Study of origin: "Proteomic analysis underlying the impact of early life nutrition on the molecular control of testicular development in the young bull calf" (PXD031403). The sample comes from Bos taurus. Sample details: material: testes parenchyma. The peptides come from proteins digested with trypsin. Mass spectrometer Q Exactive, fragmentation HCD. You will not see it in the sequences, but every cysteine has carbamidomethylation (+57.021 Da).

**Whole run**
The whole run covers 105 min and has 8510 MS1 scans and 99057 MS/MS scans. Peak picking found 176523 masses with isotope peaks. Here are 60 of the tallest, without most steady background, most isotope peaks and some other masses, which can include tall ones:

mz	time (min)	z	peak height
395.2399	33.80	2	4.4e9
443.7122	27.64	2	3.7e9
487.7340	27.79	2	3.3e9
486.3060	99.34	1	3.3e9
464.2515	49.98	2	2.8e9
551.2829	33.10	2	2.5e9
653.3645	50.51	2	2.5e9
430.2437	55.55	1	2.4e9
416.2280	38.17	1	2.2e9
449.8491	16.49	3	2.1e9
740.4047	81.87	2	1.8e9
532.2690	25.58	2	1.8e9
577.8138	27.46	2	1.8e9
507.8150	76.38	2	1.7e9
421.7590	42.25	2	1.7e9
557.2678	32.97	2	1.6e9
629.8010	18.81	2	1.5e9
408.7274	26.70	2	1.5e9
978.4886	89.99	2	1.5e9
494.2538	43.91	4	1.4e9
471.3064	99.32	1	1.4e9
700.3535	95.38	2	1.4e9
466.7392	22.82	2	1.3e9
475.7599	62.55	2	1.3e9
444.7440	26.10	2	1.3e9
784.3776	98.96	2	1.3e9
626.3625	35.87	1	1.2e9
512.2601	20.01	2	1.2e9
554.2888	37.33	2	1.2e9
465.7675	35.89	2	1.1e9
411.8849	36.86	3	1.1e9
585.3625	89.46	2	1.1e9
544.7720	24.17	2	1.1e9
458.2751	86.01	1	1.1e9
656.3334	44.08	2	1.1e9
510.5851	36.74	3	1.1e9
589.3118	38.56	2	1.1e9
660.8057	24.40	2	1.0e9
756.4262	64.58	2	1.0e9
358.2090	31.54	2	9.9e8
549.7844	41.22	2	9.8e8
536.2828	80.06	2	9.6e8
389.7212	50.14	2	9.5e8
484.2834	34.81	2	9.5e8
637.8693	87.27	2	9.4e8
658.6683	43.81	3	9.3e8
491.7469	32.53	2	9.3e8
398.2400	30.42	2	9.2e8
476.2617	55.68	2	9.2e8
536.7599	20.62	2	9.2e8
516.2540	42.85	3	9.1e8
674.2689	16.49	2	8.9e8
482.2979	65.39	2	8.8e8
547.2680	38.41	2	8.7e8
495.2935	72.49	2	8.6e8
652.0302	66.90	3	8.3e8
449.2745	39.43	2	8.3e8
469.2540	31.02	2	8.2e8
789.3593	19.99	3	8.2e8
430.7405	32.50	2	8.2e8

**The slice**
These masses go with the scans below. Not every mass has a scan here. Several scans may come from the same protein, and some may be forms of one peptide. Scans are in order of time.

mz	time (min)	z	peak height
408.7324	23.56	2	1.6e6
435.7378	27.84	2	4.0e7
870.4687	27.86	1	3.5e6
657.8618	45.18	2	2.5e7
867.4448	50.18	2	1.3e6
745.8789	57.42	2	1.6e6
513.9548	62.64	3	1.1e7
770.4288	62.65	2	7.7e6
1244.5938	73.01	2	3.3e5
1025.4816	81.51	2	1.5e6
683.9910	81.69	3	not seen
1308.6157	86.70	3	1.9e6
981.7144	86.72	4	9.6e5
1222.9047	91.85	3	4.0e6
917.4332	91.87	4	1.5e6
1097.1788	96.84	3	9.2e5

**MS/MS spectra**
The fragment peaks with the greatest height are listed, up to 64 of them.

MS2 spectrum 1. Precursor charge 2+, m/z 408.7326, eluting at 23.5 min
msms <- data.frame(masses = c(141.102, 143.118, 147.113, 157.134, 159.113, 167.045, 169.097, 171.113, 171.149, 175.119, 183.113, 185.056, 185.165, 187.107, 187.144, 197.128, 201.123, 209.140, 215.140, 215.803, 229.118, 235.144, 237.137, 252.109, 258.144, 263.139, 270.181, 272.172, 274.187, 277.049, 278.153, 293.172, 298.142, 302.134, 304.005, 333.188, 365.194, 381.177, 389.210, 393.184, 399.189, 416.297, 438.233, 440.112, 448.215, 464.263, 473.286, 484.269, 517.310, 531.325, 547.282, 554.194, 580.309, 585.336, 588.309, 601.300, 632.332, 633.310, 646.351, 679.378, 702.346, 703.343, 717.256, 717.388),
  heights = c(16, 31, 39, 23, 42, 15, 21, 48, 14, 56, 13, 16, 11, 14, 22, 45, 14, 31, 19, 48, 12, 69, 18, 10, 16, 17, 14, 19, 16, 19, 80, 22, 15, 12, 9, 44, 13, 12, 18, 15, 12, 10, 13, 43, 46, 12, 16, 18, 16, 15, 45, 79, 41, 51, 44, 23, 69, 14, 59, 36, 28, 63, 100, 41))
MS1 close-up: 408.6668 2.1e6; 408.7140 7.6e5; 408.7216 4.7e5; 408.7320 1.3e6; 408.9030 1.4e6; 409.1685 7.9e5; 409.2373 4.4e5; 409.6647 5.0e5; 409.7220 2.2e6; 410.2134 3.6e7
Best hit: VAVVDGTR
P(correct): 0.99
Annotation:
m/z 175.12: y1
m/z 333.19: y3
m/z 448.22: y4
m/z 547.28: y5
m/z 646.35: y6
m/z 717.39: y7
m/z 171.11: b2
m/z 270.18: b3
m/z 143.12: a2

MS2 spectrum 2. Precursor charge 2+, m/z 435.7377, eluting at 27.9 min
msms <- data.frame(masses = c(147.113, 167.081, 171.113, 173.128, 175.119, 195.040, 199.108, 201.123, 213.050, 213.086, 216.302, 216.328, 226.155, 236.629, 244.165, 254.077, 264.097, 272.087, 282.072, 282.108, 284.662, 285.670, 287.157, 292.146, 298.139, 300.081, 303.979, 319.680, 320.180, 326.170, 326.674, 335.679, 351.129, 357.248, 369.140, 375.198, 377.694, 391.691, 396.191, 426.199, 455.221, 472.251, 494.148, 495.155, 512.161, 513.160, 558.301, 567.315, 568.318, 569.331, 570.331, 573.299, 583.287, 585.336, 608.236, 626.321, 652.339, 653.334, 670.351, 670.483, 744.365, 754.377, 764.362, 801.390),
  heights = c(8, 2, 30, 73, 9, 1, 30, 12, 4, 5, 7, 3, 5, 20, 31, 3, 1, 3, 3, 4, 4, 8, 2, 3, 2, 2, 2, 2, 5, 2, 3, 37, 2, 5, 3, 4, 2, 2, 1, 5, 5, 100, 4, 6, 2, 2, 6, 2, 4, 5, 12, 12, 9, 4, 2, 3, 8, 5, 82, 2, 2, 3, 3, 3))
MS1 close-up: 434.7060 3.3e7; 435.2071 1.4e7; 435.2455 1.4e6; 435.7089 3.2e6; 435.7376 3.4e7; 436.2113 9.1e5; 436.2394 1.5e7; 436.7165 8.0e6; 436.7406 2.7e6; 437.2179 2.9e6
Best hit: SLPTPAER
P(correct): 0.99
Annotation:
m/z 175.12: y1
m/z 375.20: y3
m/z 472.25: y4
m/z 236.63: y4^2
m/z 573.30: y5
m/z 670.35: y6
m/z 335.68: y6^2
m/z 201.12: b2
m/z 567.32: b6
m/z 455.22: y4-17
m/z 652.34: y6-18
m/z 326.67: y6-18^2
m/z 173.13: a2
m/z 171.11: int PT-28
m/z 199.11: int PT
m/z 298.14: int PAE

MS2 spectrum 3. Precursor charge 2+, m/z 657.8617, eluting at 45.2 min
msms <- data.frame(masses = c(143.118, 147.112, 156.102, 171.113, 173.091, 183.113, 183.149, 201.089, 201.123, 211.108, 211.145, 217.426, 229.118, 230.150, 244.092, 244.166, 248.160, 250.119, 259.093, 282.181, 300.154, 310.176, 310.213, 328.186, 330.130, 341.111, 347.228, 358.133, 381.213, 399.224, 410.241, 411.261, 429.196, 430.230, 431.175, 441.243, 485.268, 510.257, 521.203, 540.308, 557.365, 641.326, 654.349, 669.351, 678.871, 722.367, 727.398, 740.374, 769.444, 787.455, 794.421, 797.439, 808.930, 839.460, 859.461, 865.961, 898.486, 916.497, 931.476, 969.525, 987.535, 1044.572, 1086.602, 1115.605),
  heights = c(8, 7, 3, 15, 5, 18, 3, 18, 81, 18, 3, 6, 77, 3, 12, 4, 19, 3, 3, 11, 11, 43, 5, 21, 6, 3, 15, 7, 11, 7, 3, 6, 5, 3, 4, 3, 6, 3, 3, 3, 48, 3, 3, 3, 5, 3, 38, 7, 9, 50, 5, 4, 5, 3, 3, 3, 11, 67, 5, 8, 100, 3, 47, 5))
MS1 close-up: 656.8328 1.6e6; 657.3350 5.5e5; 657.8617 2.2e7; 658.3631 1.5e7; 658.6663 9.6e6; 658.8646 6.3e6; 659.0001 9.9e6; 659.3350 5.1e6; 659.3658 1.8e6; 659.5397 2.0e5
Best hit: EVVAEETPIVTK
P(correct): 0.99
Annotation:
m/z 147.11: y1
m/z 248.16: y2
m/z 347.23: y3
m/z 557.37: y5
m/z 787.46: y7
m/z 916.50: y8
m/z 987.54: y9
m/z 1086.60: y10
m/z 229.12: b2
m/z 328.19: b3
m/z 399.22: b4
m/z 230.15: y2-18
m/z 769.44: y7-18
m/z 898.49: y8-18
m/z 969.53: y9-18
m/z 485.27: y9-18^2
m/z 211.11: b2-18
m/z 310.18: b3-18
m/z 381.21: b4-18
m/z 510.26: b5-18
m/z 201.12: a2
m/z 143.12: int VA-28
m/z 171.11: int VA
m/z 183.15: int PI-28
m/z 211.15: int PI
m/z 259.09: int EE
m/z 300.15: int VAE
m/z 310.21: int PIV
m/z 330.13: int AEE
m/z 411.26: int TPIV
m/z 429.20: int VAEE
m/z 431.18: int AEET

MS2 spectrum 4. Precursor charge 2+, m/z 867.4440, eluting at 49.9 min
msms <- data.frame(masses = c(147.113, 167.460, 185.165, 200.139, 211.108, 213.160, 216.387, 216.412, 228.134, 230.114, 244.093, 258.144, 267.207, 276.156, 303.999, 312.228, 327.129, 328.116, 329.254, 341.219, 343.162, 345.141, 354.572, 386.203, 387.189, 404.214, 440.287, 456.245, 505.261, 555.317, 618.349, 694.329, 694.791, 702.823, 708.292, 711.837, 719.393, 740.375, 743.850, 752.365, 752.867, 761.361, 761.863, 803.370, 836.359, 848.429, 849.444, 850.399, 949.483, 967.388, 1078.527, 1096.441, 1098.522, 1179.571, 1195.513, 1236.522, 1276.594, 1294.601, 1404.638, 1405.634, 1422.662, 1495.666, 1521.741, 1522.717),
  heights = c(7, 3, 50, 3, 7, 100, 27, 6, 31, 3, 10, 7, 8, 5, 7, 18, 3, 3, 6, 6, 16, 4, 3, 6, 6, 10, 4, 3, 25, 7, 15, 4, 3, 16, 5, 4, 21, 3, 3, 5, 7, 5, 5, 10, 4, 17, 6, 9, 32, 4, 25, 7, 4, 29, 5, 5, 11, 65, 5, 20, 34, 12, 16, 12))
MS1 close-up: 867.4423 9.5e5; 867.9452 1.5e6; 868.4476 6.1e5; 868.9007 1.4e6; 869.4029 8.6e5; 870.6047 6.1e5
Best hit: VLVQDTETETLTQEK
P(correct): 0.99
Annotation:
m/z 147.11: y1
m/z 276.16: y2
m/z 404.21: y3
m/z 505.26: y4
m/z 618.35: y5
m/z 719.39: y6
m/z 848.43: y7
m/z 949.48: y8
m/z 1078.53: y9
m/z 1179.57: y10
m/z 1294.60: y11
m/z 1422.66: y12
m/z 711.84: y12^2
m/z 1521.74: y13
m/z 761.36: y13^2
m/z 213.16: b2
m/z 312.23: b3
m/z 440.29: b4
m/z 555.32: b5
m/z 258.14: y2-18
m/z 386.20: y3-18
m/z 387.19: y3-17
m/z 1276.59: y11-18
m/z 1404.64: y12-18
m/z 1405.63: y12-17
m/z 702.82: y12-18^2
m/z 752.37: y13-18^2
m/z 1098.52: b10-18
m/z 185.17: a2
m/z 200.14: int VQ-28
m/z 228.13: int VQ
m/z 230.11: int TQ
m/z 244.09: int QD
m/z 327.13: int QDT-18
m/z 341.22: int LVQ
m/z 343.16: int VQD
m/z 345.14: int QDT
m/z 456.25: int LVQD
m/z 752.87: y13-18^2 isotope
m/z 761.86: y13^2 isotope

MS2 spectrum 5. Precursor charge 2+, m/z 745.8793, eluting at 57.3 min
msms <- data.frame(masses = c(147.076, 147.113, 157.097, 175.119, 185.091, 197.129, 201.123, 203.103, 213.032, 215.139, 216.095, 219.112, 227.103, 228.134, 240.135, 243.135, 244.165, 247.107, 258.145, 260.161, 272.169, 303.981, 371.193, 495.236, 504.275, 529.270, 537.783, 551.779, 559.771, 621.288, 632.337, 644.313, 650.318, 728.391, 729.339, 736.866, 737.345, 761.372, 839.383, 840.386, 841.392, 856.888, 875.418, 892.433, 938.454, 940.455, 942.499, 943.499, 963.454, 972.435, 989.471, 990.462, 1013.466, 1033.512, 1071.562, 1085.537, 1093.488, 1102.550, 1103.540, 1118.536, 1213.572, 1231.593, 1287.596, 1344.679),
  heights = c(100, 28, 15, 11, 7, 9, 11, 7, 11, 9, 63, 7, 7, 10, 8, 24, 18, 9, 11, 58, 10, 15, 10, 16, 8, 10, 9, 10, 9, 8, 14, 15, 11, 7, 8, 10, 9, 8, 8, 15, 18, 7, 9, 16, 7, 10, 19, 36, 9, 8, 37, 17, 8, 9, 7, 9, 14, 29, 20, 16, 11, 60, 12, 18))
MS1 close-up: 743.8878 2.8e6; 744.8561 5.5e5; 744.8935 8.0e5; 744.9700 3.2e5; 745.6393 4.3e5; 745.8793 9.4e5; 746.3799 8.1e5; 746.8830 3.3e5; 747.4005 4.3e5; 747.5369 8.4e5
Best hit: KVEFQENNIELQ
P(correct): 0.98
Annotation:
m/z 147.08: y1
m/z 260.16: y2
m/z 504.28: b4
m/z 632.34: b5
m/z 761.37: b6
m/z 875.42: b7
m/z 989.47: b8
m/z 495.24: b8^2
m/z 1102.55: b9
m/z 551.78: b9^2
m/z 1231.59: b10
m/z 1344.68: b11
m/z 243.14: y2-17
m/z 371.19: y3-18
m/z 841.39: y7-18
m/z 972.44: b8-17
m/z 1085.54: b9-17
m/z 1213.57: b10-18
m/z 736.87: precursor-18^2
m/z 228.13: int NI

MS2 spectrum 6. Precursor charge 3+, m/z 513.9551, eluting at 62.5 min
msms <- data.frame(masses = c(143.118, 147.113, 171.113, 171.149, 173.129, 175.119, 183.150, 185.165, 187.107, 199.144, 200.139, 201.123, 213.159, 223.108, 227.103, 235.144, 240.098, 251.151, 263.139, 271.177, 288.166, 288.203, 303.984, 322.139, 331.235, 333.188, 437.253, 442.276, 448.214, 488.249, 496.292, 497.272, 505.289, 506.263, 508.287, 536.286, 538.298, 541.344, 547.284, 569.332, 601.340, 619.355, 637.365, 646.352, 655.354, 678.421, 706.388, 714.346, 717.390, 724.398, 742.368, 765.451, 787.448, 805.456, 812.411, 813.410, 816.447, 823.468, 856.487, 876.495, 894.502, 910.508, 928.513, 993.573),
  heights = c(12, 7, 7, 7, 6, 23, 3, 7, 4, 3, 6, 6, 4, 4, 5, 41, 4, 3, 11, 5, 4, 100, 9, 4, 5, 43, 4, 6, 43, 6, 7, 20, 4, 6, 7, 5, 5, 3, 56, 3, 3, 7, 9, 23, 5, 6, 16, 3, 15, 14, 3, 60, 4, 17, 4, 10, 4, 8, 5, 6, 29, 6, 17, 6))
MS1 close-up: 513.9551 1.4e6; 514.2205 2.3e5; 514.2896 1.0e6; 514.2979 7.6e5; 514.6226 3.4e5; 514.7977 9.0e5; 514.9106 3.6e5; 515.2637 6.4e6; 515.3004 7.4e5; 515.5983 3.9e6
Relative to scan 1, this peptide measures about 723.39 Da heavier. Shared peaks include scan 1's y1, y3, y4, y5, y6 and y7. Shifted by that mass: scan 1's b2 to 894.50 (b9 here), b3 to 993.57 (b10 here).
Best hit: SLVHTVSVAVVDGTR
P(correct): 0.99
Annotation:
m/z 175.12: y1
m/z 333.19: y3
m/z 448.21: y4
m/z 547.28: y5
m/z 646.35: y6
m/z 717.39: y7
m/z 201.12: b2
m/z 437.25: b4
m/z 538.30: b5
m/z 637.37: b6
m/z 724.40: b7
m/z 823.47: b8
m/z 894.50: b9
m/z 993.57: b10
m/z 619.36: b6-18
m/z 706.39: b7-18
m/z 805.46: b8-18
m/z 876.50: b9-18
m/z 173.13: a2
m/z 143.12: int VA-28
m/z 171.11: int VA
m/z 171.15: int VV-28
m/z 185.17: int LV-28
m/z 187.11: int VS
m/z 199.14: int VV
m/z 213.16: int LV

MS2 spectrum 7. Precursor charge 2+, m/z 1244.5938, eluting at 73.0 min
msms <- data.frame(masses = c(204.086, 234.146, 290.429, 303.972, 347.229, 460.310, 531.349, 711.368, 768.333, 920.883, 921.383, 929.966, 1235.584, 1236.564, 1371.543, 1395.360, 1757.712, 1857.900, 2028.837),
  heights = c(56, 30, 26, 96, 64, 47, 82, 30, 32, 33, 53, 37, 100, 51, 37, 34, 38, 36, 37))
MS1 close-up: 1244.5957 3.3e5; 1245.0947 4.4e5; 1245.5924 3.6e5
Best hit: MAEGLEHTDEEEGTVETVAILSK
P(correct): 0.90
Annotation:
m/z 234.15: y2
m/z 347.23: y3
m/z 460.31: y4
m/z 531.35: y5
m/z 1857.90: y17
m/z 768.33: b7
m/z 1371.54: b12
m/z 1757.71: b16
m/z 2028.84: b19
m/z 920.88: b17-18^2
m/z 1235.58: precursor-18^2
m/z 921.38: b17-18^2 isotope

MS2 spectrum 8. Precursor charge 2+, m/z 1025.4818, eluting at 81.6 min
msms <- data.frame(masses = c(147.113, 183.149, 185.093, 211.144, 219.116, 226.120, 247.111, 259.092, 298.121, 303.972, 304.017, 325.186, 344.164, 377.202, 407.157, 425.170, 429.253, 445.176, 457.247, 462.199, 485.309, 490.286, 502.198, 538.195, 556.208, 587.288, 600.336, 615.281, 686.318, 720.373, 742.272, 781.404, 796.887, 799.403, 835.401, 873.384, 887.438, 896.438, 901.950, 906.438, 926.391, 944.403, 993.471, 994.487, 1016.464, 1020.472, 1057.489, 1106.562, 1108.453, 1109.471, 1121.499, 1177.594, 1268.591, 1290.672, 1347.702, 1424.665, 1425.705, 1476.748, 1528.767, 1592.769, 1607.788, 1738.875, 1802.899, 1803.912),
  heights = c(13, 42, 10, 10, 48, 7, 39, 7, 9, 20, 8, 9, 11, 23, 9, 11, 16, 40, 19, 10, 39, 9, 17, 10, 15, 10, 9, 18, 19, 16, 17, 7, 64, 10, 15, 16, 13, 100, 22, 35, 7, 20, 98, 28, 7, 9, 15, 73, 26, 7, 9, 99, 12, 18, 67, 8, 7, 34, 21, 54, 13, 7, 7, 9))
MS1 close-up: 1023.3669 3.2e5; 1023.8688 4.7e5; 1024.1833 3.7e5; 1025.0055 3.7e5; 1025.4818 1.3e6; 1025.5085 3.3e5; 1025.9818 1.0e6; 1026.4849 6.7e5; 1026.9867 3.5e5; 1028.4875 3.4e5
Best hit: EEPSMEGLALSADTEITEK
P(correct): 0.99
Annotation:
m/z 147.11: y1
m/z 377.20: y3
m/z 490.29: y4
m/z 720.37: y6
m/z 835.40: y7
m/z 906.44: y8
m/z 993.47: y9
m/z 1106.56: y10
m/z 1177.59: y11
m/z 1290.67: y12
m/z 1347.70: y13
m/z 1476.75: y14
m/z 1607.79: y15
m/z 896.44: y17^2
m/z 259.09: b2
m/z 944.40: b9
m/z 1057.49: b10
m/z 887.44: y17-18^2
m/z 425.17: b4-18
m/z 556.21: b5-18
m/z 742.27: b7-18
m/z 926.39: b9-18
m/z 1016.46: precursor-18^2
m/z 185.09: int PS
m/z 445.18: int EPSM
m/z 502.20: int PSMEG
m/z 615.28: int PSMEGL

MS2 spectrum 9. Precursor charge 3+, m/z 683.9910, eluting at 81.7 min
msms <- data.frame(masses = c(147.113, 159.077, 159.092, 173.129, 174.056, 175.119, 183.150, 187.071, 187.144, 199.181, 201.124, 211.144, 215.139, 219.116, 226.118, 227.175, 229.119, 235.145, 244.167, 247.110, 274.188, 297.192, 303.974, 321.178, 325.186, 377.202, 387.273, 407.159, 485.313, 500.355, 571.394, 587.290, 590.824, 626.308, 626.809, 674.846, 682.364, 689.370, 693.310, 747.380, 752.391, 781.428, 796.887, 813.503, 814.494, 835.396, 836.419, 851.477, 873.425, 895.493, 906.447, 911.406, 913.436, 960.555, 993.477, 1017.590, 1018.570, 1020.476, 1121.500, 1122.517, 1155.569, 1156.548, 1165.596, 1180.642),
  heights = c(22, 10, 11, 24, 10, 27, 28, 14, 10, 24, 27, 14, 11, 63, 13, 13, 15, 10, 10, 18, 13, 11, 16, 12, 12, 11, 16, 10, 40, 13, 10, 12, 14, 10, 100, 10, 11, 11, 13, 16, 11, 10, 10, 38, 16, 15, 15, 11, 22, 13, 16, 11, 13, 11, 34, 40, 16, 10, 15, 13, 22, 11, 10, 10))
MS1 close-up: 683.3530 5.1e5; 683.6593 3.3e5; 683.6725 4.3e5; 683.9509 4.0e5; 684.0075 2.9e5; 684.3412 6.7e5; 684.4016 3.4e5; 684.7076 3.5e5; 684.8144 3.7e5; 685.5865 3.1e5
The same neutral mass as scan 8, at another charge and at about the same time. The peaks in common include that scan's y1, y3, y7, y8 and y9.
Best hit: EEPSMEGLALSADTEITEK
P(correct): 0.90
Annotation:
m/z 147.11: y1
m/z 377.20: y3
m/z 835.40: y7
m/z 906.45: y8
m/z 993.48: y9

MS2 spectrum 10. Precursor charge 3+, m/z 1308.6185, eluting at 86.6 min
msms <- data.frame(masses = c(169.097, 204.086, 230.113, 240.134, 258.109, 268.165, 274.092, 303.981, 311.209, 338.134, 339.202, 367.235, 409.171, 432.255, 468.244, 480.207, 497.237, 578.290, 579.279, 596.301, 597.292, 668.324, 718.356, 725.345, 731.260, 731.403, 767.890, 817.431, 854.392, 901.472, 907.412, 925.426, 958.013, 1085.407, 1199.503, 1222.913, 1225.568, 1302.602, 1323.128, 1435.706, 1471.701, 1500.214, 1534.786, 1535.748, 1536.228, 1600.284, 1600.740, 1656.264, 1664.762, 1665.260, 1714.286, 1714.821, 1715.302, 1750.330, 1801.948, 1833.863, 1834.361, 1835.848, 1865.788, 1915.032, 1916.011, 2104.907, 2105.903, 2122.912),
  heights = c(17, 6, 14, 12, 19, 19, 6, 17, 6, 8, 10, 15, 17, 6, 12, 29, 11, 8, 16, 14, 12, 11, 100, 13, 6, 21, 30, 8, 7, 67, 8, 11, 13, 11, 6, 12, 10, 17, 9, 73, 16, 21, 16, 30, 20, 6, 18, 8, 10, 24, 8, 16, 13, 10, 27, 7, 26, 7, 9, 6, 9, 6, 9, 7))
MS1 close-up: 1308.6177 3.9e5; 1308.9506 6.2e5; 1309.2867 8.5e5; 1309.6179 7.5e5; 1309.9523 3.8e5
Best hit: QEPAAVEEAGPAEANEDDADIPAVVPLSEYDAVEREK
P(correct): 0.90
Annotation:
m/z 432.26: y3
m/z 731.40: y6
m/z 1225.57: y10
m/z 1435.71: y12
m/z 718.36: y12^2
m/z 1534.79: y13
m/z 767.89: y13^2
m/z 817.43: y14^2
m/z 1801.95: y16
m/z 901.47: y16^2
m/z 1915.03: y17
m/z 958.01: y17^2
m/z 1323.13: y24^2
m/z 1471.70: y27^2
m/z 1500.21: y28^2
m/z 1535.75: y29^2
m/z 1664.76: y31^2
m/z 1714.29: y32^2
m/z 1833.86: y35^2
m/z 1222.91: y35^3
m/z 258.11: b2
m/z 497.24: b5
m/z 596.30: b6
m/z 725.35: b7
m/z 854.39: b8
m/z 925.43: b9
m/z 2122.91: b21
m/z 1656.26: y31-17^2
m/z 338.13: b3-17
m/z 409.17: b4-17
m/z 480.21: b5-17
m/z 578.29: b6-18
m/z 579.28: b6-17
m/z 907.41: b9-18
m/z 2104.91: b21-18
m/z 2105.90: b21-17
m/z 230.11: a2
m/z 1302.60: precursor-18^3
m/z 169.10: int PA
m/z 240.13: int PAA
m/z 268.17: int PAV
m/z 339.20: int PAAV
m/z 367.24: int PAVV
m/z 468.24: int PAAVE
m/z 597.29: int PAAVEE
m/z 1665.26: y31^2 isotope
m/z 1834.36: y35^2 isotope

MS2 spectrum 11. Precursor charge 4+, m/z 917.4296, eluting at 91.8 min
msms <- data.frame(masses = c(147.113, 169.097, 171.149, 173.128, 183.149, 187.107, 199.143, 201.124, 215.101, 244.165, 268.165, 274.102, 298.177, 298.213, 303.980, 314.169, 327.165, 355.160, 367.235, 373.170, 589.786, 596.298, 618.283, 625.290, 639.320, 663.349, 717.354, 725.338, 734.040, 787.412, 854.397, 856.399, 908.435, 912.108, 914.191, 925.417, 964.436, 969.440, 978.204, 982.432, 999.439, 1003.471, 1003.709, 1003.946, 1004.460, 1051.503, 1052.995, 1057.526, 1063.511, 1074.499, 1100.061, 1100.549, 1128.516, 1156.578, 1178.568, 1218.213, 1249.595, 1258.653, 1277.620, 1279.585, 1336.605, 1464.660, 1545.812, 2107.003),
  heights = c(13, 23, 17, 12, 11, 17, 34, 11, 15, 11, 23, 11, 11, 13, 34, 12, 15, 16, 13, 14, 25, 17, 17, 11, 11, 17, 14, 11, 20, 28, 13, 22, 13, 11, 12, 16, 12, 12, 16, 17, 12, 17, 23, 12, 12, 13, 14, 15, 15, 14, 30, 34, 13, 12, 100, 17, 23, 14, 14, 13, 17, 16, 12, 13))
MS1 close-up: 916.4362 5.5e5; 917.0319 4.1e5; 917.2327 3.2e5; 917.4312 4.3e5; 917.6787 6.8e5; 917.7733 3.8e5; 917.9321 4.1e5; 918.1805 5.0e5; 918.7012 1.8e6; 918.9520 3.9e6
Relative to scan 10, the neutral mass is about 257.14 Da lighter. Shared peaks include scan 10's b6, b7, b8 and b9. Shifted by that mass, divided by the ion's charge: that scan's y12 to 1178.57 (y10 here), y12^2 to 589.79 (y10^2 here), y13 to 1277.62 (y11 here), y13^2 to 639.32 (y11^2 here).
Best hit: QEPAAVEEAGPAEANEDDADIPAVVPLSEYDAVER
P(correct): 0.90
Annotation:
m/z 1178.57: y10
m/z 589.79: y10^2
m/z 1277.62: y11
m/z 639.32: y11^2
m/z 355.16: b3
m/z 596.30: b6
m/z 725.34: b7
m/z 854.40: b8
m/z 925.42: b9
m/z 982.43: b10
m/z 1279.59: b13
m/z 1464.66: b15
m/z 1063.51: y9-18
m/z 964.44: b10-18
m/z 327.17: a3
m/z 268.17: int PAV
m/z 298.18: int PLS
m/z 367.24: int PAVV

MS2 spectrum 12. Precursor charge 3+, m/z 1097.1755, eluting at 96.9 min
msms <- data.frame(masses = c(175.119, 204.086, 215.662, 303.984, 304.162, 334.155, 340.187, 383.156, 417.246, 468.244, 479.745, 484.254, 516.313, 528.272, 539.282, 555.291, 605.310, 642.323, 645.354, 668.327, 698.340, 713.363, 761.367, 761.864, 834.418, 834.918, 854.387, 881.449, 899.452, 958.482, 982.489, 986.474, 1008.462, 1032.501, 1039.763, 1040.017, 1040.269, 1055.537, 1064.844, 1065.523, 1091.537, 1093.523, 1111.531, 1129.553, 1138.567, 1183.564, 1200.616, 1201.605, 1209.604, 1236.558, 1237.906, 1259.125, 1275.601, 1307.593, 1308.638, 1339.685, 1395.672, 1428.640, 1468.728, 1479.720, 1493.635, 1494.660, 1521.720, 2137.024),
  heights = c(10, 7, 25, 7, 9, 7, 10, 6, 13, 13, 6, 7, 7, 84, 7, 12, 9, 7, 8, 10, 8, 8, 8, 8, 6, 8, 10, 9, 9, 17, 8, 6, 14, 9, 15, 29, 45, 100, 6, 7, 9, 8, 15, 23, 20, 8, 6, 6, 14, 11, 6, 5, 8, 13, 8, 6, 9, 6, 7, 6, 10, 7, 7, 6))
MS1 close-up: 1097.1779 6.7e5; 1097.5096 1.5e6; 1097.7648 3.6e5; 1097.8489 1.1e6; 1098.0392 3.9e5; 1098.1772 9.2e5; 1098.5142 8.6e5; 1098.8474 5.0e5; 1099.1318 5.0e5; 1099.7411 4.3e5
Best hit: APSWISASVTEPLEQAEGEAT(ph)PPSEEVLER
P(correct): 0.99
Annotation:
m/z 175.12: y1
m/z 304.16: y2
m/z 417.25: y3
m/z 516.31: y4
m/z 645.35: y5
m/z 958.48: y8
m/z 479.75: y8^2
m/z 1055.54: y9
m/z 528.27: y9^2
m/z 1236.56: y10
m/z 1307.59: y11
m/z 1493.64: y13
m/z 555.29: b5
m/z 642.32: b6
m/z 713.36: b7
m/z 899.45: b9
m/z 1129.55: b11
m/z 1339.69: b13
m/z 1468.73: b14
m/z 1138.57: y10-98
m/z 1209.60: y11-98
m/z 605.31: y11-98^2
m/z 1395.67: y13-98
m/z 698.34: y13-98^2
m/z 1275.60: y24-98^2
m/z 881.45: b9-18
m/z 982.49: b10-18
m/z 1111.53: b11-18
m/z 2137.02: b21-98
m/z 340.19: int EPL
m/z 468.24: int PLEQ
m/z 484.25: int PSWI
m/z 539.28: int PLEQA
m/z 668.33: int PLEQAE

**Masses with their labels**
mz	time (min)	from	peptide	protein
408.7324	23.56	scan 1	VAVVDGTR	AKAP12
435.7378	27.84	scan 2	SLPTPAER	AKAP12
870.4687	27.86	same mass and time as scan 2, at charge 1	SLPTPAER	AKAP12
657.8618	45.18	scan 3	EVVAEETPIVTK	AKAP12
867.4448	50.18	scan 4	VLVQDTETETLTQEK	AKAP12
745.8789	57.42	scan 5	KVEFQENNIELQ	AKAP12
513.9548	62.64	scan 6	SLVHTVSVAVVDGTR	AKAP12
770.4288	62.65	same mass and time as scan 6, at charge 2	SLVHTVSVAVVDGTR	AKAP12
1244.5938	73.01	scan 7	MAEGLEHTDEEEGTVETVAILSK	AKAP12
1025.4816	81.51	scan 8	EEPSMEGLALSADTEITEK	AKAP12
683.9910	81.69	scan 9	EEPSMEGLALSADTEITEK	AKAP12
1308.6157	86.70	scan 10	QEPAAVEEAGPAEANEDDADIPAVVPLSEYDAVEREK	AKAP12
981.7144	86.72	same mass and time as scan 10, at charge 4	QEPAAVEEAGPAEANEDDADIPAVVPLSEYDAVEREK	AKAP12
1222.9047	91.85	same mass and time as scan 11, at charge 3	QEPAAVEEAGPAEANEDDADIPAVVPLSEYDAVER	AKAP12
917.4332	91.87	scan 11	QEPAAVEEAGPAEANEDDADIPAVVPLSEYDAVER	AKAP12
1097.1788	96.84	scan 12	APSWISASVTEPLEQAEGEAT(ph)PPSEEVLER	AKAP12

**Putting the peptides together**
- Scans 1, 2, 3, 4, 5, 6, 7, 8, 9, 10, 11 and 12: 11 peptides of A-kinase anchoring protein 12 (AKAP12, A0A3Q1MSB2). These scans cover residues 798-834, 863-877, 886-927, 1063-1077, 1203-1225, 1242-1260, 1274-1285 and 1290-1297 of its 1740 residues.